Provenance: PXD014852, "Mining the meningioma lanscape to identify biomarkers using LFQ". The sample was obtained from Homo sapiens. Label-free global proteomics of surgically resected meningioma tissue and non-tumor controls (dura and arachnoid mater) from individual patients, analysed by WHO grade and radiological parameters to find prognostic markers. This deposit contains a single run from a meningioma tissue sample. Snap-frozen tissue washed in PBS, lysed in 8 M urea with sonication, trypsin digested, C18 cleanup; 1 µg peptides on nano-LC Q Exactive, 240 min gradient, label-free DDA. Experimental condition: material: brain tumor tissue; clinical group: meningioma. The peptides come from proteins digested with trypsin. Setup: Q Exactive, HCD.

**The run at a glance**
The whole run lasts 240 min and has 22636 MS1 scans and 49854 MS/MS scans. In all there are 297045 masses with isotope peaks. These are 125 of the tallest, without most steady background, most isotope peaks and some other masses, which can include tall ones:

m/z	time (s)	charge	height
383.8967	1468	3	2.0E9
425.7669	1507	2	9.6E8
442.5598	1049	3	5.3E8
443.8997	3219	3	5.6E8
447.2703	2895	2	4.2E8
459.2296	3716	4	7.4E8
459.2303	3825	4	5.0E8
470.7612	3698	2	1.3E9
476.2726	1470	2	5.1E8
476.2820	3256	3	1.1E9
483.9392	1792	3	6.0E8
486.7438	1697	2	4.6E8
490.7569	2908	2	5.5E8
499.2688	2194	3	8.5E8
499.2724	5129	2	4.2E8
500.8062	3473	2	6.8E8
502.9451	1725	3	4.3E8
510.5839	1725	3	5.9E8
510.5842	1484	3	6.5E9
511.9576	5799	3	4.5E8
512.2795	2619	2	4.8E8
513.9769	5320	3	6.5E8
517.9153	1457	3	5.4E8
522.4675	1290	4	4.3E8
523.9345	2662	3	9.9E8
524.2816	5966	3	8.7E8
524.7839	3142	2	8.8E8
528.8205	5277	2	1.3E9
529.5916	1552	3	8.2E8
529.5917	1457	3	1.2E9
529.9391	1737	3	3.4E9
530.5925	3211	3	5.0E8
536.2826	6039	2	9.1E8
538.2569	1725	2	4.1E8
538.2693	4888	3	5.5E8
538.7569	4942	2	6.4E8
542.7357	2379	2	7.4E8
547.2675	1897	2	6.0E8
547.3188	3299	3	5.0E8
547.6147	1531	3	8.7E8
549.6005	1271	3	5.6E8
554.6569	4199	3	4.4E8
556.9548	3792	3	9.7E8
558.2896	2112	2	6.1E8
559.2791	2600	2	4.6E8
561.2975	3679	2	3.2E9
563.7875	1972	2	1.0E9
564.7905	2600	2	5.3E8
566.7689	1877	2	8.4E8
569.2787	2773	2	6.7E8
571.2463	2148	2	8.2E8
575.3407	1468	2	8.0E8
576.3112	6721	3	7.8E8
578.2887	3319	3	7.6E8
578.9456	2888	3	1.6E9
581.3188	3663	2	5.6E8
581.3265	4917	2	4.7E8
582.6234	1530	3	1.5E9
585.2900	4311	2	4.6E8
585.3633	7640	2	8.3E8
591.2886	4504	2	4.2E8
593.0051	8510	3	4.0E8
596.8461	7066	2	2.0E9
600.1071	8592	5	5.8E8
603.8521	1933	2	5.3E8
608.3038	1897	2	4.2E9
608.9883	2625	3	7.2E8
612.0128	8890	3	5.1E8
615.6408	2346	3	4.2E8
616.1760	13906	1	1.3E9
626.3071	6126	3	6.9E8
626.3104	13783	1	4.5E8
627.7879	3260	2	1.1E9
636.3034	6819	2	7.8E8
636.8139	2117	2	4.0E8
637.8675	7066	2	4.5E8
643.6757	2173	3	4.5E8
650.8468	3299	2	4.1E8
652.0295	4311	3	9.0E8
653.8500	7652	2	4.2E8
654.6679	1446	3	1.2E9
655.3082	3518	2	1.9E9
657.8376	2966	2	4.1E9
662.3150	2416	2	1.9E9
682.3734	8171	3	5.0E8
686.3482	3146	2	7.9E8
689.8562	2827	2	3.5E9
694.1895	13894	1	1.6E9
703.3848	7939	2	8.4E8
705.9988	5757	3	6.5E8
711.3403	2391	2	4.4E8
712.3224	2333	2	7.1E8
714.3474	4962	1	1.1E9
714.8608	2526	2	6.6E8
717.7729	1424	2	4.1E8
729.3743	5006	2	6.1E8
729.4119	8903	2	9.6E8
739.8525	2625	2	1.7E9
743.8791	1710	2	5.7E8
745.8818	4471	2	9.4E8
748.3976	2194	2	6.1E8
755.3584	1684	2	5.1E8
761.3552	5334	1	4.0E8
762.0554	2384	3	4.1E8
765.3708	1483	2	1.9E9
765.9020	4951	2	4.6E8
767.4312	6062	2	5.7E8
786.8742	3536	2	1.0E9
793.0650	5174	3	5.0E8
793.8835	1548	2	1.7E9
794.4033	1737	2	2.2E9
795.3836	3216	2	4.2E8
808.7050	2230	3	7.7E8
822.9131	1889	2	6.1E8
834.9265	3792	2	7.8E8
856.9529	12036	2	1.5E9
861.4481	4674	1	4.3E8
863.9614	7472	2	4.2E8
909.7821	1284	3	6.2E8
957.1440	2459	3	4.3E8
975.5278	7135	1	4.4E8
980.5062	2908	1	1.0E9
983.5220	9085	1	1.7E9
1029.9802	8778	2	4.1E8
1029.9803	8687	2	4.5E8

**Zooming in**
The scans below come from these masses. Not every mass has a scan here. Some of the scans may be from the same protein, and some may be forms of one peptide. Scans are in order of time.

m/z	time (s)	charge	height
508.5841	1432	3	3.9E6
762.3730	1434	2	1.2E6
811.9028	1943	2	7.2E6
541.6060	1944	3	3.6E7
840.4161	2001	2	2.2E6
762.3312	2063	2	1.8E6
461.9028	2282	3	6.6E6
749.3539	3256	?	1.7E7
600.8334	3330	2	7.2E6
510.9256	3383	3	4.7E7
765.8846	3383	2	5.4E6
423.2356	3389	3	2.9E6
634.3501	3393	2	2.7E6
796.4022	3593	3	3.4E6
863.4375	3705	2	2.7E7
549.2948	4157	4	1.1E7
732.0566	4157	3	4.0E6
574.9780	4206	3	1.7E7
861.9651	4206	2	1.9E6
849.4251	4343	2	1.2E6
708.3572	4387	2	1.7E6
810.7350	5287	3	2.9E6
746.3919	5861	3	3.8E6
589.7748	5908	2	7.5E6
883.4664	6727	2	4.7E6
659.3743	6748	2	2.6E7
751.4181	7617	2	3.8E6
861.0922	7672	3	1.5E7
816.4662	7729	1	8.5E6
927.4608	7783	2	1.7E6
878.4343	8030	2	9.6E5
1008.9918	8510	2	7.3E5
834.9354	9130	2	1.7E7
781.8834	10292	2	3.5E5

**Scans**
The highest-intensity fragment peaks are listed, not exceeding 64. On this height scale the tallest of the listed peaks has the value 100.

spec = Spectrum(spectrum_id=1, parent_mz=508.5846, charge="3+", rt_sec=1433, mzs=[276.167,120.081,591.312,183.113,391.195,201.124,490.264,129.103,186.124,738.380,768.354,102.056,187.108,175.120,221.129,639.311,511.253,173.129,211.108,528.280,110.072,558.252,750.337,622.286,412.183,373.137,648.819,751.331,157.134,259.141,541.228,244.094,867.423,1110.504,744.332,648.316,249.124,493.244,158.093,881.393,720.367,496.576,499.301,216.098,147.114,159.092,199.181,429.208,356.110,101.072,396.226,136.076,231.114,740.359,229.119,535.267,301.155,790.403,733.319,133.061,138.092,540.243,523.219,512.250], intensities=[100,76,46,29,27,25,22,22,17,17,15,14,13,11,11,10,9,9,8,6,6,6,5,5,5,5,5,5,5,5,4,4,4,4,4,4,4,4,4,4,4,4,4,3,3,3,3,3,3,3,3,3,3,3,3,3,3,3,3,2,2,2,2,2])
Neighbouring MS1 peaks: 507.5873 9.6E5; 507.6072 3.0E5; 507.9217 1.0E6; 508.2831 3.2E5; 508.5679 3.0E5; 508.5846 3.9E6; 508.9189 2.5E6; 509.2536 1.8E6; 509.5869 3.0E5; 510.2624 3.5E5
First choice: EVGKDQEFTVDTR
Estimated confidence: 99%
Fragment annotation: 101.07 -> Q immonium; 102.06 -> a1; 120.08 -> F immonium; 158.09 -> y1-NH3; 175.12 -> y1; 186.12 -> GK internal; 201.12 -> a2; 211.11 -> b2-H2O; 216.10 -> DQ-CO internal; 221.13 -> FT-CO internal; 229.12 -> b2; 231.11 -> FT-H2O internal; 244.09 -> DQ internal; 249.12 -> FT internal; 259.14 -> y2-NH3; 276.17 -> y2; 373.14 -> DQE internal; 391.20 -> y3; 396.23 -> b4-H2O; 429.21 -> GKDQ internal; 490.26 -> y4; 511.25 -> b5-H2O; 591.31 -> y5; 639.31 -> b6-H2O; 648.32 -> y11^2; 648.82 -> y11^2+i; 720.37 -> y6-H2O; 738.38 -> y6; 768.35 -> b7-H2O; 867.42 -> y7; 1110.50 -> y9

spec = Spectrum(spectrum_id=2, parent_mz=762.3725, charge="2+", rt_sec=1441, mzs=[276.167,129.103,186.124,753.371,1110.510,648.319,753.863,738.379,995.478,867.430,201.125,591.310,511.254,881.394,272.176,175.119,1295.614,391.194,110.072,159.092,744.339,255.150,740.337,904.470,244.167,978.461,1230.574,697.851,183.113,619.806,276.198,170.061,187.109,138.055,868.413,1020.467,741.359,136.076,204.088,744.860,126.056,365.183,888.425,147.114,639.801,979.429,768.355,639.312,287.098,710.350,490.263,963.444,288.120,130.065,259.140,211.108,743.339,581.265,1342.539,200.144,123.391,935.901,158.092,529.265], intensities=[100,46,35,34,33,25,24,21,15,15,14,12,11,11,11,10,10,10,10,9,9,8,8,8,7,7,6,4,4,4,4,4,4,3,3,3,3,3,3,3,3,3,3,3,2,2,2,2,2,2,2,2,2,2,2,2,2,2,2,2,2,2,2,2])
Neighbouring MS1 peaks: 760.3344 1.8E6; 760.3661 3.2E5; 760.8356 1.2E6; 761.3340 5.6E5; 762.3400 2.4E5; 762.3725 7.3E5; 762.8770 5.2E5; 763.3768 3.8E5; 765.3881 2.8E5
The same neutral mass as scan 1, at another charge and at about the same time. The peaks in common include scan 1's y2, y3, y4, y5, y6, y7, y9 and y11^2.
First choice: EVGKDQEFTVDTR
Estimated confidence: 99%
Fragment annotation: 158.09 -> y1-NH3; 175.12 -> y1; 186.12 -> GK internal; 201.13 -> a2; 211.11 -> b2-H2O; 259.14 -> y2-NH3; 276.17 -> y2; 391.19 -> y3; 490.26 -> y4; 511.25 -> b5-H2O; 529.27 -> b5; 591.31 -> y5; 619.81 -> y10^2; 639.31 -> b6-H2O; 639.80 -> y11-NH3^2; 648.32 -> y11^2; 697.85 -> y12^2; 738.38 -> y6; 753.37 -> precursor-H2O^2; 753.86 -> precursor-NH3^2; 768.36 -> b7-H2O; 867.43 -> y7; 978.46 -> y8-NH3; 995.48 -> y8; 1110.51 -> y9; 1230.57 -> b11-H2O; 1295.61 -> y11

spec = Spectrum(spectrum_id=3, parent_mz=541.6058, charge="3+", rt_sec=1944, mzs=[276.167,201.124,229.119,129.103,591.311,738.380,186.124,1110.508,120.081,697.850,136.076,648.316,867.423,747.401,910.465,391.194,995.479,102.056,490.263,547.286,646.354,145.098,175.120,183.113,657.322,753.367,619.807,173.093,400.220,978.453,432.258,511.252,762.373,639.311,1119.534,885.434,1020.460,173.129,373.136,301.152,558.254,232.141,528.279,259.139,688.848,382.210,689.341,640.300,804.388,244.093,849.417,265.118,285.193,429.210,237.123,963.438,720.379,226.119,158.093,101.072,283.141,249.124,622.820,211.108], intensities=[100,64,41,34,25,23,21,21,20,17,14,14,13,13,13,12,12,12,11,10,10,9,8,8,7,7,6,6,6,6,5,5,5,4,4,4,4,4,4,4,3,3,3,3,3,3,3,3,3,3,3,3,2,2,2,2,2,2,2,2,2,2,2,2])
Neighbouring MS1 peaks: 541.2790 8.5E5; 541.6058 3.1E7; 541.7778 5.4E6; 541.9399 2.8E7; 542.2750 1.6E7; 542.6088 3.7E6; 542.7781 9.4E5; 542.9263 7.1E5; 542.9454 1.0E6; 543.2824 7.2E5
Against scan 1, the neutral mass is about 99.06 Da heavier. The peaks in common include scan 1's y2, y3, y4, y5, y6, y7, y9 and y11^2.
First choice: VEVGKDQEFTVDTR
Estimated confidence: 99%
Fragment annotation: 101.07 -> Q immonium; 102.06 -> E immonium; 120.08 -> F immonium; 158.09 -> y1-NH3; 175.12 -> y1; 186.12 -> GK internal; 201.12 -> a2; 211.11 -> b2-H2O; 229.12 -> b2; 237.12 -> y4-NH3^2; 244.09 -> DQ internal; 249.12 -> FT internal; 259.14 -> y2-NH3; 276.17 -> y2; 285.19 -> VGK internal; 301.15 -> GKD internal; 373.14 -> DQE internal; 391.19 -> y3; 400.22 -> VGKD internal; 429.21 -> GKDQ internal; 490.26 -> y4; 591.31 -> y5; 619.81 -> y10^2; 639.31 -> y11-H2O^2; 648.32 -> y11^2; 688.85 -> y12-H2O^2; 689.34 -> y12-NH3^2; 697.85 -> y12^2; 738.38 -> y6; 753.37 -> y13-H2O^2; 762.37 -> y13^2; 849.42 -> y7-H2O; 867.42 -> y7; 885.43 -> b8; 978.45 -> y8-NH3; 995.48 -> y8; 1110.51 -> y9

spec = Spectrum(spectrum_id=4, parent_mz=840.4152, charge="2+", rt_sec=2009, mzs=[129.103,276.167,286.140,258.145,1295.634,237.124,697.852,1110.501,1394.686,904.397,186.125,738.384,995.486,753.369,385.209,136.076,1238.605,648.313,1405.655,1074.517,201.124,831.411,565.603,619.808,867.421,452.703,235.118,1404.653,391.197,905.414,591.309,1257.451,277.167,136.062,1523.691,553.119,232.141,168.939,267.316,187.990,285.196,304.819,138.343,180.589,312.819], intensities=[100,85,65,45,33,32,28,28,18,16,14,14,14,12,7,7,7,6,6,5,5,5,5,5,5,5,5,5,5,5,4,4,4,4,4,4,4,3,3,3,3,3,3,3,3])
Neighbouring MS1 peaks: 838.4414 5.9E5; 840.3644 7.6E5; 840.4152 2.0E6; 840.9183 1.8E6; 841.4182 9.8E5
Relative to scan 3, the neutral mass is about 57.02 Da heavier. Recurring here: that scan's y5, y6, y7, y8, y9, y10^2, y11^2 and y12^2. Shifted by that mass: that scan's b2 to 286.14.
First choice: (cam)-VEVGKDQEFTVDTR
Estimated confidence: 55%
Next best: VE(cam)VGKDQEFTVDTR (prob. 15%)
The doubt is over which residue is modified.
Fragment annotation (best match): 129.10 -> a1; 186.13 -> GK internal; 201.12 -> TV internal; 258.15 -> a2; 276.17 -> y2; 286.14 -> b2; 385.21 -> b3; 391.20 -> y3; 591.31 -> y5; 619.81 -> y10^2; 648.31 -> y11^2; 697.85 -> y12^2; 738.38 -> y6; 753.37 -> b13^2; 831.41 -> precursor-H2O^2; 867.42 -> y7; 995.49 -> y8; 1110.50 -> y9; 1238.61 -> y10; 1295.63 -> y11; 1394.69 -> y12; 1404.65 -> b12; 1405.66 -> b12+i

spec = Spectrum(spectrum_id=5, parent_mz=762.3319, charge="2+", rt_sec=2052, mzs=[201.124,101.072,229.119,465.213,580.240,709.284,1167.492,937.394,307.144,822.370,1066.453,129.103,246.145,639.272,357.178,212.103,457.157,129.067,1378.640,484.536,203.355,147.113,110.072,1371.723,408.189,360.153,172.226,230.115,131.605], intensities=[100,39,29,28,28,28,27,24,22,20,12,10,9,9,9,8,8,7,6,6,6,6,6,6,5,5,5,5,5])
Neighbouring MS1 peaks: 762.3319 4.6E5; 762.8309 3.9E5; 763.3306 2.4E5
First choice: DIQTEDLEDGTC(cam)K
Estimated confidence: 99%
Fragment annotation: 101.07 -> Q immonium; 129.10 -> y1-H2O; 147.11 -> y1; 201.12 -> a2; 212.10 -> QT-H2O internal; 229.12 -> b2; 230.12 -> QT internal; 307.14 -> y2; 357.18 -> b3; 408.19 -> y3; 465.21 -> y4; 580.24 -> y5; 639.27 -> y11-H2O^2; 709.28 -> y6; 822.37 -> y7; 937.39 -> y8; 1167.49 -> y10

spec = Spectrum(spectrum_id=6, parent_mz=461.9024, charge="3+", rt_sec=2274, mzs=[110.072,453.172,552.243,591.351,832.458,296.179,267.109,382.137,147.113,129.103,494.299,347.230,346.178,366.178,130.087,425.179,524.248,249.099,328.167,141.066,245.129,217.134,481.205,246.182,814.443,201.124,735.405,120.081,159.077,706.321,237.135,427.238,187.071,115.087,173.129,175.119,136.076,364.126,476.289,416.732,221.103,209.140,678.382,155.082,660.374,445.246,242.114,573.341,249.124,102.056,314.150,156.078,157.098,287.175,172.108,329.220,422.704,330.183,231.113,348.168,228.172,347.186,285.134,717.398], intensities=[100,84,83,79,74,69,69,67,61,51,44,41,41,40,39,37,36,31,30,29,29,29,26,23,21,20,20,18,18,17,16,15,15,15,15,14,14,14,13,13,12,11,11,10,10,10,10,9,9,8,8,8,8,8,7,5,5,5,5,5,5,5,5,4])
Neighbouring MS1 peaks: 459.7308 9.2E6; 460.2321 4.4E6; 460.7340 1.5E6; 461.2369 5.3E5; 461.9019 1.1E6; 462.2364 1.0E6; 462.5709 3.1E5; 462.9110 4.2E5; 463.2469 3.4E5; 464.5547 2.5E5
First choice: ADEHVPGSPFTVK
Estimated confidence: 99%
Fragment annotation: 102.06 -> E immonium; 110.07 -> H immonium; 120.08 -> F immonium; 129.10 -> y1-H2O; 130.09 -> y1-NH3; 147.11 -> y1; 155.08 -> PG internal; 159.08 -> a2; 173.13 -> TV-CO internal; 187.07 -> b2; 201.12 -> TV internal; 209.14 -> HV-CO internal; 217.13 -> PF-CO internal; 228.17 -> y2-H2O; 231.11 -> FT-H2O internal; 237.14 -> HV internal; 242.11 -> PGS internal; 245.13 -> PF internal; 246.18 -> y2; 249.10 -> EH-H2O internal; 249.12 -> FT internal; 267.11 -> EH internal; 287.18 -> y5-H2O^2; 296.18 -> y5^2; 328.17 -> PFT-H2O internal; 329.22 -> y3-H2O; 346.18 -> PFT internal; 347.23 -> y3; 348.17 -> EHV-H2O internal; 364.13 -> DEH-H2O internal; 366.18 -> EHV internal; 382.14 -> DEH internal; 416.73 -> y8^2; 425.18 -> a4; 445.25 -> PFTV internal; 453.17 -> b4; 476.29 -> y4-H2O; 481.21 -> DEHV internal; 494.30 -> y4; 524.25 -> a5; 552.24 -> b5; 573.34 -> y5-H2O; 591.35 -> y5; 660.37 -> y6-H2O; 678.38 -> y6; 706.32 -> b7; 717.40 -> y7-H2O; 735.41 -> y7; 814.44 -> y8-H2O; 832.46 -> y8

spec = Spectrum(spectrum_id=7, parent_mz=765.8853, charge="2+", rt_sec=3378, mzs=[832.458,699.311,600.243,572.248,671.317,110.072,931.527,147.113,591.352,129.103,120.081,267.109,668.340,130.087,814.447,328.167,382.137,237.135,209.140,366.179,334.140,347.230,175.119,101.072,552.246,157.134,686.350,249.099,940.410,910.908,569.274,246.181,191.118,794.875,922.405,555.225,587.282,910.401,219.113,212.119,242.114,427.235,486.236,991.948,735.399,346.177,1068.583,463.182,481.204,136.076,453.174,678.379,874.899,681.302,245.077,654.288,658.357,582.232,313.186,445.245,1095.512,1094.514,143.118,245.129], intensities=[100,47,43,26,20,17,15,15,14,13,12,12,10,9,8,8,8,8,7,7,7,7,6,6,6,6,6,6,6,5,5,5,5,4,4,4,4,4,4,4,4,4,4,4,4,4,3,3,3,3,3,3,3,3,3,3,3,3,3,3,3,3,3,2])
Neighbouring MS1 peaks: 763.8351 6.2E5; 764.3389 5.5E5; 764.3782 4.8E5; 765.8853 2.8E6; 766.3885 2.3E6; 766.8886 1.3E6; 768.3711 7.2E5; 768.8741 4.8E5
Compared with scan 6, the neutral mass is about 147.07 Da heavier. Recurring here: that scan's y1, y2, y3, y5, y6, y7 and y8. Moved by the same mass: scan 6's b2 to 334.14 (b3 here), b4 to 600.24 (b5 here), b5 to 699.31 (b6 here).
First choice: FADEHVPGSPFTVK
Estimated confidence: 99%
Fragment annotation: 110.07 -> H immonium; 120.08 -> F immonium; 129.10 -> y1-H2O; 130.09 -> y1-NH3; 147.11 -> y1; 191.12 -> a2; 209.14 -> HV-CO internal; 219.11 -> b2; 237.14 -> HV internal; 242.11 -> PGS internal; 245.08 -> DE internal; 245.13 -> PF internal; 246.18 -> y2; 249.10 -> EH-H2O internal; 267.11 -> EH internal; 328.17 -> PFT-H2O internal; 334.14 -> b3; 346.18 -> PFT internal; 347.23 -> y3; 366.18 -> EHV internal; 382.14 -> DEH internal; 445.25 -> PFTV internal; 453.17 -> ADEH internal; 463.18 -> b4; 481.20 -> DEHV internal; 486.24 -> PGSPF internal; 572.25 -> a5; 582.23 -> b5-H2O; 587.28 -> PGSPFT internal; 591.35 -> y5; 600.24 -> b5; 671.32 -> a6; 678.38 -> y6; 681.30 -> b6-H2O; 699.31 -> b6; 735.40 -> y7; 814.45 -> y8-H2O; 832.46 -> y8; 922.41 -> b9-H2O; 931.53 -> y9; 940.41 -> b9; 1068.58 -> y10

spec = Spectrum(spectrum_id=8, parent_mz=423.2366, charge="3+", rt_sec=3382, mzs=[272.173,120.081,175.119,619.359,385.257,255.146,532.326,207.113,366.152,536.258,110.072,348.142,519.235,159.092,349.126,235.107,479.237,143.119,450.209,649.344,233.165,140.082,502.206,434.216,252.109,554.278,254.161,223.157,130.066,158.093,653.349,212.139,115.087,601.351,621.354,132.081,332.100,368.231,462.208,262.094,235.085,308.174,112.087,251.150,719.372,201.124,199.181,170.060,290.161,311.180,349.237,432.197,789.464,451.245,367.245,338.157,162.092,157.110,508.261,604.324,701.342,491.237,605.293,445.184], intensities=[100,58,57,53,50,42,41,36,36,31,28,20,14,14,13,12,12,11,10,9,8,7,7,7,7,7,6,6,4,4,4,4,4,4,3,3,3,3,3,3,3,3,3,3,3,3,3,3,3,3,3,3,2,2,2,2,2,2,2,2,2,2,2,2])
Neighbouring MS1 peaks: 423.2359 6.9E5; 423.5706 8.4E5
First choice: NNHIGISFIPR
Estimated confidence: 98%
Fragment annotation: 110.07 -> H immonium; 112.09 -> R-NH3 immonium; 120.08 -> F immonium; 157.11 -> y1-H2O; 158.09 -> y1-NH3; 175.12 -> y1; 201.12 -> IS internal; 207.11 -> SF-CO internal; 223.16 -> HI-CO internal; 235.11 -> SF internal; 251.15 -> HI internal; 252.11 -> NH internal; 254.16 -> y2-H2O; 255.15 -> y2-NH3; 272.17 -> y2; 308.17 -> HIG internal; 338.16 -> a3; 348.14 -> b3-H2O; 349.13 -> b3-NH3; 366.15 -> b3; 367.25 -> y3-H2O; 368.23 -> y3-NH3; 385.26 -> y3; 451.25 -> a4; 462.21 -> b4-NH3; 479.24 -> b4; 508.26 -> a5; 519.24 -> b5-NH3; 532.33 -> y4; 536.26 -> b5; 601.35 -> y5-H2O; 619.36 -> y5; 649.34 -> b6; 789.46 -> y7

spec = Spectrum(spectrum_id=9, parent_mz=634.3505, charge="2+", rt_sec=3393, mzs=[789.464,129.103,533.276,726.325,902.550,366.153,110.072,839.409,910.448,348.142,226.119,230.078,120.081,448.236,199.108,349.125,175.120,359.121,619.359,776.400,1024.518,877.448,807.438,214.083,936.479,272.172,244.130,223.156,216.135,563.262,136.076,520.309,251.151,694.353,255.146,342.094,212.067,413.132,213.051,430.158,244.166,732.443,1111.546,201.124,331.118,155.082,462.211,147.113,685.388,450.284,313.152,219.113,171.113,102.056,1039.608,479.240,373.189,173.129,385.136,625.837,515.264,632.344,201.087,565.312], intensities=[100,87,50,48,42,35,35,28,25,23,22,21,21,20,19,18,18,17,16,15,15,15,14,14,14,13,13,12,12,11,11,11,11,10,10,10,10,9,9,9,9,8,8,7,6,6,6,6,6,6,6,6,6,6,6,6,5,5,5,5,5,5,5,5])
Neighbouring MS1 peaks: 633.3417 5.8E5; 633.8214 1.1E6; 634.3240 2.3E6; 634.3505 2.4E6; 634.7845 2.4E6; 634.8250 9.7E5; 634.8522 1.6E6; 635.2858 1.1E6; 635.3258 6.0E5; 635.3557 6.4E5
Same neutral mass as scan 8, at another charge and at about the same time. Shared peaks include scan 8's b3, b4, y1, y2, y5 and y7.
First choice: NNHIGISFIPR
Estimated confidence: 99%
Fragment annotation: 110.07 -> H immonium; 120.08 -> F immonium; 175.12 -> y1; 212.07 -> b2-NH3; 255.15 -> y2-NH3; 272.17 -> y2; 348.14 -> b3-H2O; 349.13 -> b3-NH3; 366.15 -> b3; 462.21 -> b4-NH3; 479.24 -> b4; 520.31 -> y9^2; 619.36 -> y5; 625.84 -> precursor-NH3^2; 732.44 -> y6; 789.46 -> y7; 902.55 -> y8; 1039.61 -> y9

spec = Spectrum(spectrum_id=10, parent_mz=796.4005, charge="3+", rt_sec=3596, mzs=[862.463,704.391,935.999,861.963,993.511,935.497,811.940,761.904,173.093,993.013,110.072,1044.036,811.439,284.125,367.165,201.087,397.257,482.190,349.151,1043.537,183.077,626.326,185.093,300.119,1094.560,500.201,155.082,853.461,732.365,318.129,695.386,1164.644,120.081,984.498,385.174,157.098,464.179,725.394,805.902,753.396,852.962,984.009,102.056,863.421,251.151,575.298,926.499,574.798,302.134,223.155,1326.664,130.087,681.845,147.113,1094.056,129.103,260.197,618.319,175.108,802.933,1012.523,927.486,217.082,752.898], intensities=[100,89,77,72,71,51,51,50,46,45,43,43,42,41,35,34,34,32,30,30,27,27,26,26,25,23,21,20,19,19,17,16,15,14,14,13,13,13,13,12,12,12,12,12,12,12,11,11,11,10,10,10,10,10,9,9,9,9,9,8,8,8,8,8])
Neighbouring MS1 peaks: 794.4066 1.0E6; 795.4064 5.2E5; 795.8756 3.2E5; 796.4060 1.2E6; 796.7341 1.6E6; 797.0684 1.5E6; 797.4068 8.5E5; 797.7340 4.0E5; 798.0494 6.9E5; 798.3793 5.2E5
First choice: EATTDFTVDSRPLTQVGGDHIK
Estimated confidence: 99%
Fragment annotation: 102.06 -> a1; 110.07 -> H immonium; 120.08 -> F immonium; 129.10 -> y1-H2O; 130.09 -> y1-NH3; 147.11 -> y1; 157.10 -> VG internal; 173.09 -> a2; 183.08 -> b2-H2O; 201.09 -> b2; 217.08 -> TD internal; 223.16 -> HI-CO internal; 251.15 -> HI internal; 260.20 -> y2; 284.13 -> b3-H2O; 300.12 -> TTD-H2O internal; 302.13 -> b3; 318.13 -> TTD internal; 385.17 -> b4-H2O; 397.26 -> y3; 500.20 -> b5-H2O; 626.33 -> y6; 695.39 -> y13-H2O^2; 704.39 -> y13^2; 725.39 -> y7; 752.90 -> y14-H2O^2; 753.40 -> y14-NH3^2; 761.90 -> y14^2; 802.93 -> y15-NH3^2; 811.44 -> y15^2; 811.94 -> y15^2+i; 852.96 -> y16-H2O^2; 853.46 -> y8; 861.96 -> y16^2; 862.46 -> y16^2+i; 926.50 -> y17-H2O^2; 935.50 -> y17^2; 936.00 -> y17^2+i; 984.01 -> y18-H2O^2; 984.50 -> y18-NH3^2; 993.01 -> y18^2; 993.51 -> y18^2+i; 1043.54 -> y19^2; 1044.04 -> y19^2+i; 1094.06 -> y20^2; 1164.64 -> y11

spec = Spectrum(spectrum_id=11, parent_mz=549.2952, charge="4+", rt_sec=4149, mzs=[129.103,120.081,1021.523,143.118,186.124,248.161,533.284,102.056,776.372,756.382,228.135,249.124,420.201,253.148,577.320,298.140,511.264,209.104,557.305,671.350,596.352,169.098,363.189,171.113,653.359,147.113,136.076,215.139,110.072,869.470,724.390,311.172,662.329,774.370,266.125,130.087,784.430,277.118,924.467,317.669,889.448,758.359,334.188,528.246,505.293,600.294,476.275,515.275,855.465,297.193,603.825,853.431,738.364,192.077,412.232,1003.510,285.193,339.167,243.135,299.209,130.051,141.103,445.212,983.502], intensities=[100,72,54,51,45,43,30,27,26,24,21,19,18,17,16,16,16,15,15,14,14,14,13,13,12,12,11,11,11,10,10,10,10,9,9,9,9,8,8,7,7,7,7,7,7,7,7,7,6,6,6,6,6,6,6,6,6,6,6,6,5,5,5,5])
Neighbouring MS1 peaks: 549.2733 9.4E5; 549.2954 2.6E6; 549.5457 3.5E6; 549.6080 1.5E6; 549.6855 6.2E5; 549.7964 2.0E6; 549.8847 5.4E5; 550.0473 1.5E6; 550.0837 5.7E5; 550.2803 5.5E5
First choice: AHGPGLEGGLVGKPAEFTIDTK
Estimated confidence: 99%
Fragment annotation: 102.06 -> E immonium; 110.07 -> H immonium; 120.08 -> F immonium; 129.10 -> y1-H2O; 130.09 -> y1-NH3; 141.10 -> PA-CO internal; 143.12 -> GL-CO internal; 147.11 -> y1; 169.10 -> PA internal; 171.11 -> GL internal; 186.12 -> GK internal; 209.10 -> b2; 215.14 -> TI internal; 228.14 -> GGL internal; 243.14 -> LE internal; 248.16 -> y2; 249.12 -> FT internal; 266.13 -> b3; 277.12 -> EF internal; 285.19 -> VGK internal; 297.19 -> KPA internal; 298.14 -> PAE internal; 363.19 -> y3; 420.20 -> b5; 445.21 -> PAEF internal; 476.28 -> y4; 505.29 -> a6; 511.26 -> y9^2; 515.28 -> b6-H2O; 533.28 -> b6; 577.32 -> y5; 603.83 -> y11^2; 653.36 -> y12^2; 662.33 -> b7; 724.39 -> y6; 758.36 -> b9-H2O; 776.37 -> b9; 853.43 -> y7; 889.45 -> b10; 924.47 -> y8; 1003.51 -> y9-H2O; 1021.52 -> y9

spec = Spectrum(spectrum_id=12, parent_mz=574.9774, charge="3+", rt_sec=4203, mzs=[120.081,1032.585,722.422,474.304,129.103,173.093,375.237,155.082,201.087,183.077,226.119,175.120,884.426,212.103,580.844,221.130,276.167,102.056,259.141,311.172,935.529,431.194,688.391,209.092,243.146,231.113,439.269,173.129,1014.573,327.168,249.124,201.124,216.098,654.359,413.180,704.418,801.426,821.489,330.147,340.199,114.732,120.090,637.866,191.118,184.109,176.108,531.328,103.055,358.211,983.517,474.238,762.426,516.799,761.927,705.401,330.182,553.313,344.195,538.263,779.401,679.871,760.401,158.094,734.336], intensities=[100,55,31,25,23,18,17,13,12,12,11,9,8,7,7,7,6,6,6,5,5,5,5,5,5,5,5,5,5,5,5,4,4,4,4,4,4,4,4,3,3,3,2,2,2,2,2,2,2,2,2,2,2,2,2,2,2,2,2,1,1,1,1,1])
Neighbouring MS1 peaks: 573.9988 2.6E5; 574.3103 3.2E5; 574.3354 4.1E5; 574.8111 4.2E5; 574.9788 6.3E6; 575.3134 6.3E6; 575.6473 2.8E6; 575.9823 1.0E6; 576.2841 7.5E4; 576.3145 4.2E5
First choice: EAFTNKPNVFTVVTR
Estimated confidence: 99%
Fragment annotation: 102.06 -> a1; 120.08 -> F immonium; 158.09 -> y1-NH3; 173.09 -> a2; 173.13 -> TV-CO internal; 175.12 -> y1; 183.08 -> b2-H2O; 184.11 -> PN-CO internal; 201.09 -> b2; 201.12 -> TV internal; 212.10 -> PN internal; 216.10 -> TN internal; 221.13 -> FT-CO internal; 231.11 -> FT-H2O internal; 243.15 -> NK internal; 249.12 -> FT internal; 259.14 -> y2-NH3; 276.17 -> y2; 311.17 -> PNV internal; 330.15 -> b3-H2O; 340.20 -> NKP internal; 344.20 -> TNK internal; 358.21 -> y3-NH3; 375.24 -> y3; 431.19 -> b4-H2O; 439.27 -> KPNV internal; 474.30 -> y4; 516.80 -> y9^2; 580.84 -> y10^2; 637.87 -> y11^2; 679.87 -> y12-NH3^2; 688.39 -> y12^2; 704.42 -> y6-H2O; 705.40 -> y6-NH3; 722.42 -> y6; 761.93 -> y13^2; 762.43 -> y13^2+i; 821.49 -> y7; 884.43 -> b8-H2O; 935.53 -> y8; 1014.57 -> y9-H2O; 1032.59 -> y9

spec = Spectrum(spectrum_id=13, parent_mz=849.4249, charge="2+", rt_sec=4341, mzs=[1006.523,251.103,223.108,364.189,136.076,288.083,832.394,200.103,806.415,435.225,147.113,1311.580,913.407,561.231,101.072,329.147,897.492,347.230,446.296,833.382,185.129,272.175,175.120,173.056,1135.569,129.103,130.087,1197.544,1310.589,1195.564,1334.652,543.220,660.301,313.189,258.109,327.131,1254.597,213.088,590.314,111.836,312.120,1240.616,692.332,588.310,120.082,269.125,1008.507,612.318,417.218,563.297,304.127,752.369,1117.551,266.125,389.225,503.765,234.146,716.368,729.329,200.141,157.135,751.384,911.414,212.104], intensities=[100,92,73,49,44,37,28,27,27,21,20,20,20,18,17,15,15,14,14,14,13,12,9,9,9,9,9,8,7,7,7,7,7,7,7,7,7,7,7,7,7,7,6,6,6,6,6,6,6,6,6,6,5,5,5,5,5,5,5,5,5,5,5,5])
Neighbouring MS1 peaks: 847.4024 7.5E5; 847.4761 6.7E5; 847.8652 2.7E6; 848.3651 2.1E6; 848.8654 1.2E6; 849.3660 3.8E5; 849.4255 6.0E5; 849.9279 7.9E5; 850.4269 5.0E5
First choice: SYIAQEPGNYEVSIK
Estimated confidence: 99%
Fragment annotation: 101.07 -> Q immonium; 129.10 -> y1-H2O; 130.09 -> y1-NH3; 136.08 -> Y immonium; 147.11 -> y1; 157.14 -> IA-CO internal; 185.13 -> IA internal; 200.10 -> AQ internal; 223.11 -> a2; 251.10 -> b2; 258.11 -> QE internal; 269.13 -> PGN internal; 313.19 -> IAQ internal; 329.15 -> AQE internal; 347.23 -> y3; 364.19 -> b3; 417.22 -> b4-H2O; 435.23 -> b4; 446.30 -> y4; 503.77 -> y9^2; 561.23 -> PGNYE internal; 660.30 -> PGNYEV internal; 692.33 -> b6; 1006.52 -> y9; 1117.55 -> y10-H2O; 1135.57 -> y10; 1334.65 -> y12

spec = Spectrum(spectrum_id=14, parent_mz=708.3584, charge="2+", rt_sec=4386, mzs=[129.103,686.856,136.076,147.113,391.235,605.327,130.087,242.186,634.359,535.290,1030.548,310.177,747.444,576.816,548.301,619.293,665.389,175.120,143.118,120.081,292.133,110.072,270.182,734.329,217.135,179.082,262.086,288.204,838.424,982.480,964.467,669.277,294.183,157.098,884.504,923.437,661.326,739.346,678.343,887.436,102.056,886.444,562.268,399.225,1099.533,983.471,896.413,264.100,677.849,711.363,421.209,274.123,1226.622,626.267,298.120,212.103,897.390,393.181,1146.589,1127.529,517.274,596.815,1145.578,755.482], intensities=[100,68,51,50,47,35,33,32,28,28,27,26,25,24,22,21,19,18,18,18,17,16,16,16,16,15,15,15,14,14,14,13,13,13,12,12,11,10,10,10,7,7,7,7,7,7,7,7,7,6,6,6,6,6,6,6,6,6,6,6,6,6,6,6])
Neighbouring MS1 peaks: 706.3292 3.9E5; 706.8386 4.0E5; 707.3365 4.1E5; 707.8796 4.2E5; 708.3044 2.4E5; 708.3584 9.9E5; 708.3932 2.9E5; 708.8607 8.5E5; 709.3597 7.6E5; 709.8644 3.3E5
First choice: (carb)-YGGPNHIVGSPFK
Estimated confidence: 90%
Fragment annotation: 110.07 -> H immonium; 120.08 -> F immonium; 129.10 -> y1-H2O; 130.09 -> y1-NH3; 136.08 -> Y immonium; 147.11 -> y1; 157.10 -> VG internal; 179.08 -> a1; 212.10 -> PN internal; 264.10 -> b2; 270.18 -> IVG internal; 294.18 -> y2; 391.24 -> y3; 535.29 -> y5; 548.30 -> y10^2; 576.82 -> y11^2; 596.82 -> y12-NH3^2; 605.33 -> y12^2; 634.36 -> y6; 669.28 -> b6; 747.44 -> y7; 884.50 -> y8

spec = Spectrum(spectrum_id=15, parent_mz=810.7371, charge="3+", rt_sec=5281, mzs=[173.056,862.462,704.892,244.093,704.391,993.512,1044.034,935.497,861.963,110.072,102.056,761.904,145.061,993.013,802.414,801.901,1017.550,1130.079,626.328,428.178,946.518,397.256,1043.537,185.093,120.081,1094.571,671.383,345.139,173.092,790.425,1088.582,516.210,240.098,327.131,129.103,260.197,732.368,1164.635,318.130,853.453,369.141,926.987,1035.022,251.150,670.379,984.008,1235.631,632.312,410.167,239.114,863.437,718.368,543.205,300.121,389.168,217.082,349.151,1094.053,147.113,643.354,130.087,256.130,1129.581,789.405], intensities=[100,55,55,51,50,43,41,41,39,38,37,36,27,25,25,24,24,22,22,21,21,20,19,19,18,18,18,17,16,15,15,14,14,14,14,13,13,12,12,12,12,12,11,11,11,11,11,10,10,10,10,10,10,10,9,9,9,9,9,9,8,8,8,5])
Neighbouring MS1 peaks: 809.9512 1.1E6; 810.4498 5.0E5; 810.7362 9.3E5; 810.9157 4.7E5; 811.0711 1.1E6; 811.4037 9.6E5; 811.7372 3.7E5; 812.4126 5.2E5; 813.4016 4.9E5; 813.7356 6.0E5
Relative to scan 10, the neutral mass is about 43.01 Da heavier. Shared peaks include scan 10's y11, y13^2, y14^2, y16^2, y17^2, y18^2, y19^2 and y20^2. Shifted by that mass: that scan's b2 to 244.09, b3 to 345.14.
First choice: (carb)-EATTDFTVDSRPLTQVGGDHIK
Estimated confidence: 90%
Fragment annotation: 102.06 -> E immonium; 110.07 -> H immonium; 120.08 -> F immonium; 129.10 -> y1-H2O; 130.09 -> y1-NH3; 145.06 -> a1; 147.11 -> y1; 173.06 -> b1; 173.09 -> AT internal; 217.08 -> TD internal; 244.09 -> b2; 251.15 -> HI internal; 260.20 -> y2; 300.12 -> TTD-H2O internal; 318.13 -> TTD internal; 327.13 -> b3-H2O; 345.14 -> b3; 389.17 -> ATTD internal; 397.26 -> y3; 428.18 -> b4-H2O; 543.21 -> b5-H2O; 626.33 -> y6; 704.39 -> y13^2; 704.89 -> y13^2+i; 761.90 -> y14^2; 853.45 -> y8; 861.96 -> y16^2; 862.46 -> y16^2+i; 926.99 -> y17-NH3^2; 935.50 -> y17^2; 984.01 -> y18-H2O^2; 993.01 -> y18^2; 993.51 -> y18^2+i; 1035.02 -> y19-NH3^2; 1043.54 -> y19^2; 1044.03 -> y19^2+i; 1094.05 -> y20^2; 1129.58 -> y21^2; 1164.64 -> y11

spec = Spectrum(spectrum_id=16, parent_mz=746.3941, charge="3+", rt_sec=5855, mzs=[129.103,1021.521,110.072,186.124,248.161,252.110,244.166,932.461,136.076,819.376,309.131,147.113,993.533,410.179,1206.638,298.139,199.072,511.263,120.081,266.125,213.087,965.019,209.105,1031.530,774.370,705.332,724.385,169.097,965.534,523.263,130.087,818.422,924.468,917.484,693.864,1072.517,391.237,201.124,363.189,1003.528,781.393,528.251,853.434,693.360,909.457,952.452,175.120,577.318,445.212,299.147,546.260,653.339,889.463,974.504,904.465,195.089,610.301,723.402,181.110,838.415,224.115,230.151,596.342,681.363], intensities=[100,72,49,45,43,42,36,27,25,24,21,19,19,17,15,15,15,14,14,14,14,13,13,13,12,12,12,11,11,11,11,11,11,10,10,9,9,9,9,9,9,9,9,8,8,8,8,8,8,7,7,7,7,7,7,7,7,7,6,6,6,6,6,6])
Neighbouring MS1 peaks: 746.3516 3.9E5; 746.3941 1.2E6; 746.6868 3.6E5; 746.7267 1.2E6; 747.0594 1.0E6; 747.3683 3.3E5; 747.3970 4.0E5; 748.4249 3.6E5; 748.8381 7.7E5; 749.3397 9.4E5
Compared with scan 11, the neutral mass is about 43.01 Da heavier. The peaks in common include scan 11's y2, y3, y5, y6, y7, y8, y9 and y9^2. Moved by the same mass: scan 11's b2 to 252.11, b3 to 309.13, b7 to 705.33, b9 to 819.38, b10 to 932.46.
First choice: (carb)-AHGPGLEGGLVGKPAEFTIDTK
Estimated confidence: 75%
Fragment annotation: 110.07 -> H immonium; 120.08 -> F immonium; 129.10 -> y1-H2O; 130.09 -> y1-NH3; 147.11 -> y1; 169.10 -> PA internal; 186.12 -> GK internal; 195.09 -> HG internal; 224.12 -> a2; 230.15 -> y2-H2O; 248.16 -> y2; 252.11 -> b2; 298.14 -> PAE internal; 309.13 -> b3; 363.19 -> y3; 445.21 -> PAEF internal; 511.26 -> y9^2; 546.26 -> PAEFT internal; 577.32 -> y5; 705.33 -> b7; 724.39 -> y6; 819.38 -> b9; 853.43 -> y7; 904.47 -> a10; 924.47 -> y8; 932.46 -> b10; 965.02 -> y19^2; 993.53 -> y20^2; 1003.53 -> a11; 1021.52 -> y9; 1031.53 -> b11; 1206.64 -> y11

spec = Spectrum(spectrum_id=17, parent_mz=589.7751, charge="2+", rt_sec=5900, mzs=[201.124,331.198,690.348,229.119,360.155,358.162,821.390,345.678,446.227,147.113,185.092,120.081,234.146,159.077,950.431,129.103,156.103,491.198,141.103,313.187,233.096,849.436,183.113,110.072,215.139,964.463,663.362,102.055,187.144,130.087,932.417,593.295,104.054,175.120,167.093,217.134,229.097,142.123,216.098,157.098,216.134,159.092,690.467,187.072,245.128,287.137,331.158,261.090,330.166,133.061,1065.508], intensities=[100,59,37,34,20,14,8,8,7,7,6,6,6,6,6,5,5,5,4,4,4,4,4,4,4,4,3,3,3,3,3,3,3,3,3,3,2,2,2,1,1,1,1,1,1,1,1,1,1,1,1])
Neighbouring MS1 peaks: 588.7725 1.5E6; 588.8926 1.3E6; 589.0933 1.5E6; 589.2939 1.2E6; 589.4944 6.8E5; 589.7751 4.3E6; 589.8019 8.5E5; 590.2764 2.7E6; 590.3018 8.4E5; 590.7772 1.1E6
First choice: DIEMPFDPSK
Estimated confidence: 99%
Fragment annotation: 102.06 -> E immonium; 104.05 -> M immonium; 120.08 -> F immonium; 129.10 -> y1-H2O; 130.09 -> y1-NH3; 147.11 -> y1; 157.10 -> PS-CO internal; 185.09 -> PS internal; 201.12 -> a2; 216.13 -> y2-H2O; 217.13 -> PF-CO internal; 229.12 -> b2; 233.10 -> EM-CO internal; 234.15 -> y2; 245.13 -> PF internal; 261.09 -> EM internal; 313.19 -> y3-H2O; 330.17 -> a3; 331.20 -> y3; 345.68 -> y6^2; 358.16 -> b3; 360.16 -> PFD internal; 446.23 -> y4; 491.20 -> MPFD internal; 593.30 -> y5; 690.35 -> y6; 821.39 -> y7; 932.42 -> y8-H2O; 950.43 -> y8

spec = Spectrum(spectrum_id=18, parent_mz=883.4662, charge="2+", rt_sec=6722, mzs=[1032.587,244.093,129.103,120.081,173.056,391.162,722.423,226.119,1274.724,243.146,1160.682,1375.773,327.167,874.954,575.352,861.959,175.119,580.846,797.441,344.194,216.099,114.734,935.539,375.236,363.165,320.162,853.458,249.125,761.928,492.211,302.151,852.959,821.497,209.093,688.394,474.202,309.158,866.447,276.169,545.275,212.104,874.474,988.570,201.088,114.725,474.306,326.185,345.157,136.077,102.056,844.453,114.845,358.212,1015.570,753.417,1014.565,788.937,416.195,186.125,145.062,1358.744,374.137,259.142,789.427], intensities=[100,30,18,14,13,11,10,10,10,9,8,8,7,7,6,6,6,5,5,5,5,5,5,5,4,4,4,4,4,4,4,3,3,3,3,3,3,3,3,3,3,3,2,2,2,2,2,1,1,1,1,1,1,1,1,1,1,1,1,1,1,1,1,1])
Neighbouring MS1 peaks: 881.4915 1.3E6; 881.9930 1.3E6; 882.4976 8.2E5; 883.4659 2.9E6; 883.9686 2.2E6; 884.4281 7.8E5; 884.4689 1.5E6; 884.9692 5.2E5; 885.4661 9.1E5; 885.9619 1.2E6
Against scan 12, this peptide measures about 43.01 Da heavier. The peaks in common include scan 12's y4, y6, y7, y8, y9, y10^2, y12^2 and y13^2. Moved by the same mass: scan 12's b2 to 244.09.
First choice: (carb)-EAFTNKPNVFTVVTR
Estimated confidence: 90%
Fragment annotation: 102.06 -> E immonium; 120.08 -> F immonium; 145.06 -> a1; 173.06 -> b1; 175.12 -> y1; 212.10 -> PN internal; 216.10 -> a2; 243.15 -> NK internal; 244.09 -> b2; 249.13 -> FT internal; 259.14 -> y2-NH3; 276.17 -> y2; 302.15 -> AFT-H2O internal; 320.16 -> AFT internal; 326.19 -> TNK-H2O internal; 344.19 -> TNK internal; 358.21 -> y3-NH3; 363.17 -> a3; 375.24 -> y3; 391.16 -> b3; 474.20 -> b4-H2O; 474.31 -> y4; 492.21 -> b4; 575.35 -> y5; 580.85 -> y10^2; 688.39 -> y12^2; 722.42 -> y6; 753.42 -> y13-NH3^2; 761.93 -> y13^2; 788.94 -> y14-NH3^2; 797.44 -> y14^2; 821.50 -> y7; 874.95 -> precursor-NH3^2; 935.54 -> y8; 1014.57 -> y9-H2O; 1015.57 -> y9-NH3; 1032.59 -> y9; 1160.68 -> y10; 1274.72 -> y11; 1358.74 -> y12-NH3; 1375.77 -> y12

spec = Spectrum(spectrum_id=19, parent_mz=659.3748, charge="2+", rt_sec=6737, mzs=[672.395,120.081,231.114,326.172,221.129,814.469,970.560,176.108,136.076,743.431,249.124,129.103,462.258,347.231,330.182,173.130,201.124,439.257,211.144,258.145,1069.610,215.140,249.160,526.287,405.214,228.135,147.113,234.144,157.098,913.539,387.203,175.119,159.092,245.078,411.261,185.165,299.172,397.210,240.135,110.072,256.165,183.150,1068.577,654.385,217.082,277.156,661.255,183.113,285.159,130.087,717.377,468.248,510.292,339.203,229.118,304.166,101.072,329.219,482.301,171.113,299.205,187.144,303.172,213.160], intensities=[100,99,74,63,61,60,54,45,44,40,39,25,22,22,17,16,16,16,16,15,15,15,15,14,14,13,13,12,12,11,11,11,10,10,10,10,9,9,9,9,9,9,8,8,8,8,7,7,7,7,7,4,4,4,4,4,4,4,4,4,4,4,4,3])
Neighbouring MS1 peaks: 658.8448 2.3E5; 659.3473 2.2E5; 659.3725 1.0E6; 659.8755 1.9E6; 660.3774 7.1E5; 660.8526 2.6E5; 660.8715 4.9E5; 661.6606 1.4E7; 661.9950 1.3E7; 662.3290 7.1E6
First choice: FTVGVAAPLDLSK
Estimated confidence: 99%
Fragment annotation: 120.08 -> F immonium; 129.10 -> y1-H2O; 130.09 -> y1-NH3; 147.11 -> y1; 157.10 -> VG internal; 171.11 -> VA internal; 173.13 -> TV-CO internal; 183.11 -> TV-H2O internal; 183.15 -> PL-CO internal; 201.12 -> TV internal; 211.14 -> PL internal; 221.13 -> a2; 228.14 -> GVA internal; 229.12 -> LD internal; 231.11 -> b2-H2O; 234.14 -> y2; 240.14 -> AAP internal; 249.12 -> b2; 256.17 -> VGV internal; 258.15 -> TVG internal; 299.17 -> GVAA internal; 326.17 -> PLD internal; 329.22 -> y3-H2O; 330.18 -> b3-H2O; 339.20 -> VAAP internal; 347.23 -> y3; 387.20 -> b4-H2O; 397.21 -> APLD internal; 405.21 -> b4; 439.26 -> PLDL internal; 462.26 -> y4; 526.29 -> PLDLS internal; 654.39 -> y6-H2O; 672.40 -> y6; 743.43 -> y7; 814.47 -> y8; 913.54 -> y9; 970.56 -> y10

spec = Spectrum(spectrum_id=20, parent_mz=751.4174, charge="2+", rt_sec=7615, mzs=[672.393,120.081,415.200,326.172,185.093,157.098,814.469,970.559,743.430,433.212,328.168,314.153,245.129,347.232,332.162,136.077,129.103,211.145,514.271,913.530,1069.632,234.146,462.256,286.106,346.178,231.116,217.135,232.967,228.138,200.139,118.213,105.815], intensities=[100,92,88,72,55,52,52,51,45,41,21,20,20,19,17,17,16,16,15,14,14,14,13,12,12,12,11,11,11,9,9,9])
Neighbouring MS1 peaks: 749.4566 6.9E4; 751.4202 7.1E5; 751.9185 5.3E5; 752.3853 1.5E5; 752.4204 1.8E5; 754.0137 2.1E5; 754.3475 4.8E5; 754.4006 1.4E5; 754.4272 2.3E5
Compared with scan 19, this peptide measures about 184.09 Da heavier. The peaks in common include that scan's y2, y3, y4, y6, y7, y8, y9 and y10. Moved by the same mass: scan 19's b2 to 433.21 (b4 here).
First choice: SPFTVGVAAPLDLSK
Estimated confidence: 99%
Fragment annotation: 120.08 -> F immonium; 129.10 -> y1-H2O; 157.10 -> a2; 185.09 -> b2; 211.15 -> PL internal; 217.14 -> PF-CO internal; 234.15 -> y2; 245.13 -> PF internal; 314.15 -> b3-H2O; 326.17 -> PLD internal; 328.17 -> PFT-H2O internal; 332.16 -> b3; 346.18 -> PFT internal; 347.23 -> y3; 415.20 -> b4-H2O; 433.21 -> b4; 462.26 -> y4; 514.27 -> b5-H2O; 672.39 -> y6; 743.43 -> y7; 814.47 -> y8; 913.53 -> y9; 970.56 -> y10; 1069.63 -> y11

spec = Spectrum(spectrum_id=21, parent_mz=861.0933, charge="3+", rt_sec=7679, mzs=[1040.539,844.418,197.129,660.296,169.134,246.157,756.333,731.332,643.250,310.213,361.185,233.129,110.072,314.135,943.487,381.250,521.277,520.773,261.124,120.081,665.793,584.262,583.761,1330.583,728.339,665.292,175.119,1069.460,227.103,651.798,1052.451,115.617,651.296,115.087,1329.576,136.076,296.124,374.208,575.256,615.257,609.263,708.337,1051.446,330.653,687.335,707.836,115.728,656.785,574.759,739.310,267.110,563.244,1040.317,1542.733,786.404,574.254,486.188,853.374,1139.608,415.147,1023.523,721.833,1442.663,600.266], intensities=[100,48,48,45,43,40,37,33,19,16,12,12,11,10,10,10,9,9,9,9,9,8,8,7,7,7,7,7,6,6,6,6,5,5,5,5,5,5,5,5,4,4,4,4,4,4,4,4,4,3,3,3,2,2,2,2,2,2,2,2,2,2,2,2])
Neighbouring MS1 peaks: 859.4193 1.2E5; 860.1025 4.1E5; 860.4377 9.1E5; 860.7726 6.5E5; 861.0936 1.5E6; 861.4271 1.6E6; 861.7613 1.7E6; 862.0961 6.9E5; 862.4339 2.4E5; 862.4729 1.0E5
First choice: FNDEHIPESPYLVPVIAPSDDAR
Estimated confidence: 99%
Fragment annotation: 110.07 -> H immonium; 120.08 -> F immonium; 136.08 -> Y immonium; 169.13 -> VP-CO internal; 175.12 -> y1; 197.13 -> VP internal; 227.10 -> PE internal; 233.13 -> PY-CO internal; 246.16 -> y2; 261.12 -> PY internal; 267.11 -> EH internal; 296.12 -> PES-H2O internal; 310.21 -> LVP internal; 314.14 -> PES internal; 330.65 -> y6^2; 361.19 -> y3; 374.21 -> PYL internal; 381.25 -> PVIA internal; 415.15 -> PSDD internal; 520.77 -> y10^2; 521.28 -> y10^2+i; 563.24 -> y5; 574.25 -> PESPY internal; 574.76 -> b10-H2O^2; 575.26 -> b10-H2O^2+i; 583.76 -> b10^2; 584.26 -> b10^2+i; 615.26 -> a5; 643.25 -> b5; 656.79 -> b11-NH3^2; 660.30 -> y6; 665.29 -> b11^2; 665.79 -> b11^2+i; 687.34 -> PESPYL internal; 721.83 -> b12^2; 728.34 -> a6; 731.33 -> y7; 739.31 -> b6-NH3; 756.33 -> b6; 844.42 -> y8; 943.49 -> y9; 1040.54 -> y10; 1051.45 -> b9-H2O; 1069.46 -> b9; 1139.61 -> y11; 1329.58 -> b11; 1330.58 -> b11+i; 1442.66 -> b12

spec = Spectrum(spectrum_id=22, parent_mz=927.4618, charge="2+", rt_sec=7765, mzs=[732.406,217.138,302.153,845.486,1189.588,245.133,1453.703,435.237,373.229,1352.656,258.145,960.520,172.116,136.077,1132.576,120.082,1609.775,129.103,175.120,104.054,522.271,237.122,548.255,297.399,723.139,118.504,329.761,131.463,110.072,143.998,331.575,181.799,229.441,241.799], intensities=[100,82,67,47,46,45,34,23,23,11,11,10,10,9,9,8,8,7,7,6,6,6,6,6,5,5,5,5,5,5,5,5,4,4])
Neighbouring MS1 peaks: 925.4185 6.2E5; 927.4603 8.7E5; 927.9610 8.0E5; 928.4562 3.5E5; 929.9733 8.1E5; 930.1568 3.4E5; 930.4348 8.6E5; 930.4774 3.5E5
First choice: MIGVTYGGDDIPLSPYR
Estimated confidence: 99%
Fragment annotation: 104.05 -> M immonium; 136.08 -> Y immonium; 175.12 -> y1; 217.14 -> a2; 245.13 -> b2; 258.15 -> GVT internal; 302.15 -> b3; 435.24 -> y3; 522.27 -> y4; 732.41 -> y6; 845.49 -> y7; 960.52 -> y8; 1132.58 -> y10; 1189.59 -> y11; 1352.66 -> y12; 1453.70 -> y13

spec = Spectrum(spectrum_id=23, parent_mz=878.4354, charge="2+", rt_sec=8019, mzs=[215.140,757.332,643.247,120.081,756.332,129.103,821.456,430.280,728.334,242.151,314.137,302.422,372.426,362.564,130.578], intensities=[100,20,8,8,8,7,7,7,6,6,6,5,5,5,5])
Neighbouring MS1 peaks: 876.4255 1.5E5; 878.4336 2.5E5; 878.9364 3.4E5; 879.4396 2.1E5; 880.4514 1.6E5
Relative to scan 21, this peptide measures about 825.40 Da lighter. Recurring here: scan 21's b5 and b6. Moved by the same mass: that scan's y10 to 215.14 (y2 here).
First choice: FNDEHIPESPYLVPV
Estimated confidence: 60%
Fragment annotation: 120.08 -> F immonium; 215.14 -> y2; 314.14 -> PES internal; 643.25 -> b5; 728.33 -> a6; 756.33 -> b6

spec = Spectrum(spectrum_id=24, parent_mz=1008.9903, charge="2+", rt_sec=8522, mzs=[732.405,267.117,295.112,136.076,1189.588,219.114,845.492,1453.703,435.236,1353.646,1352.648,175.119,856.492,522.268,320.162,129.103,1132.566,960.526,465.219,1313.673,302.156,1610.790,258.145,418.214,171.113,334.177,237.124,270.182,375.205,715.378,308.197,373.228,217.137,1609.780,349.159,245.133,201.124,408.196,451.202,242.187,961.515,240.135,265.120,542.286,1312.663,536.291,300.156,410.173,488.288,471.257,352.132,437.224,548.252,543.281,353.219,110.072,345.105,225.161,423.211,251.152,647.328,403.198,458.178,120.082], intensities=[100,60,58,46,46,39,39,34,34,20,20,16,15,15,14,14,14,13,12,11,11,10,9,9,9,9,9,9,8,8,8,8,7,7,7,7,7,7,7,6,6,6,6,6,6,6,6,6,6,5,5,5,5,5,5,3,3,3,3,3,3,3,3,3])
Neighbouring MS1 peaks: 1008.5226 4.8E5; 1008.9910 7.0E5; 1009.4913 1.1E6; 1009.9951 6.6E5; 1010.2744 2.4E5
Compared with scan 22, this peptide measures about 163.06 Da heavier. The peaks in common include scan 22's y4, y6, y7, y8, y10, y11, y12 and y13. Moved by the same mass: that scan's b2 to 408.20 (b3 here), b3 to 465.22 (b4 here).
First choice: YMIGVTYGGDDIPLSPYR
Estimated confidence: 99%
Fragment annotation: 136.08 -> Y immonium; 171.11 -> IG internal; 175.12 -> y1; 201.12 -> VT internal; 217.14 -> MI-CO internal; 237.12 -> TY-CO internal; 240.14 -> GVT-H2O internal; 245.13 -> MI internal; 258.15 -> GVT internal; 265.12 -> TY internal; 267.12 -> a2; 270.18 -> IGV internal; 295.11 -> b2; 302.16 -> MIG internal; 345.11 -> GGDD internal; 408.20 -> b3; 418.21 -> y3-NH3; 435.24 -> y3; 437.22 -> a4; 465.22 -> b4; 522.27 -> y4; 647.33 -> b6-H2O; 715.38 -> y6-NH3; 732.41 -> y6; 845.49 -> y7; 960.53 -> y8; 1132.57 -> y10; 1189.59 -> y11; 1352.65 -> y12; 1353.65 -> y12+i; 1453.70 -> y13; 1609.78 -> y15; 1610.79 -> y15+i

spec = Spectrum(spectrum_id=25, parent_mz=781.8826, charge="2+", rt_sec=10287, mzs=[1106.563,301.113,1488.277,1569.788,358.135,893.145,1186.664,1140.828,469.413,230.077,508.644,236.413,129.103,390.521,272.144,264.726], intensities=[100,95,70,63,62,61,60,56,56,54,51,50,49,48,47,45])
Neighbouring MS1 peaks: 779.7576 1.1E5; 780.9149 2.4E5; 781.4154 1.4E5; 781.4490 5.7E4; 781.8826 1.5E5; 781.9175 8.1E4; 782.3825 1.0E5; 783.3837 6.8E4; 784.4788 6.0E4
First choice: (carb)-GEAGVPAEFSIWTR
Estimated confidence: 40%
Fragment annotation: 230.08 -> b2; 301.11 -> b3; 358.14 -> b4; 1106.56 -> y9

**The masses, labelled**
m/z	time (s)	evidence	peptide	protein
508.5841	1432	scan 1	EVGKDQEFTVDTR	FLNB
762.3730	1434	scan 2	EVGKDQEFTVDTR	FLNB
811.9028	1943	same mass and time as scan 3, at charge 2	VEVGKDQEFTVDTR	FLNB
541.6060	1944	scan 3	VEVGKDQEFTVDTR	FLNB
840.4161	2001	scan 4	(cam)-VEVGKDQEFTVDTR (uncertain)	FLNB, if the peptide is right
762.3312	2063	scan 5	DIQTEDLEDGTC(cam)K	FLNB
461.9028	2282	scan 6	ADEHVPGSPFTVK	FLNB
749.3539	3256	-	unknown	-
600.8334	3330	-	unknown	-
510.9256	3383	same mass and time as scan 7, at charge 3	FADEHVPGSPFTVK	FLNB
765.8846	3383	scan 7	FADEHVPGSPFTVK	FLNB
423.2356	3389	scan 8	NNHIGISFIPR	FLNB
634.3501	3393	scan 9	NNHIGISFIPR	FLNB
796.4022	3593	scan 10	EATTDFTVDSRPLTQVGGDHIK	FLNB
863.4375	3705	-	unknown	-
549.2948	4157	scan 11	AHGPGLEGGLVGKPAEFTIDTK	FLNB
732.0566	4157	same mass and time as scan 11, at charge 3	AHGPGLEGGLVGKPAEFTIDTK	FLNB
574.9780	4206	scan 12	EAFTNKPNVFTVVTR	FLNB
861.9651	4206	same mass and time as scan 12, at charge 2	EAFTNKPNVFTVVTR	FLNB
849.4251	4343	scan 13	SYIAQEPGNYEVSIK	FLNB
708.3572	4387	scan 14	(carb)-YGGPNHIVGSPFK	FLNB
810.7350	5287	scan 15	(carb)-EATTDFTVDSRPLTQVGGDHIK	FLNB
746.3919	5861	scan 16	(carb)-AHGPGLEGGLVGKPAEFTIDTK (uncertain)	FLNB, if the peptide is right
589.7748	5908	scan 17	DIEMPFDPSK	FLNB
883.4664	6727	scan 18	(carb)-EAFTNKPNVFTVVTR	FLNB
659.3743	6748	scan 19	FTVGVAAPLDLSK	FLNB
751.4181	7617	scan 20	SPFTVGVAAPLDLSK	FLNB
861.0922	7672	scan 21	FNDEHIPESPYLVPVIAPSDDAR	FLNB
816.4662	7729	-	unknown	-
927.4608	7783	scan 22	MIGVTYGGDDIPLSPYR	FLNB
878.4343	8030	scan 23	FNDEHIPESPYLVPV (uncertain)	FLNB, if the peptide is right
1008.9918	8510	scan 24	YMIGVTYGGDDIPLSPYR	FLNB
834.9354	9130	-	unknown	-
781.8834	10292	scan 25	(carb)-GEAGVPAEFSIWTR (only a guess)	FLNB, if the peptide is right

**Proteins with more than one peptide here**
- Scans 1, 2, 3, 5, 6, 7, 8, 9, 10, 11, 12, 13, 14, 15, 17, 18, 19, 20, 21, 22 and 24: 17 peptides of Filamin-B (FLNB, O75369). These scans cover residues 932-946, 956-969, 1045-1066, 1126-1135, 1246-1267, 1340-1354, 1588-1605, 1959-1969, 2046-2058, 2075-2088, 2251-2288 and 2456-2468 of its 2602 residues. Scans 4, 16, 23 and 25 may belong here too.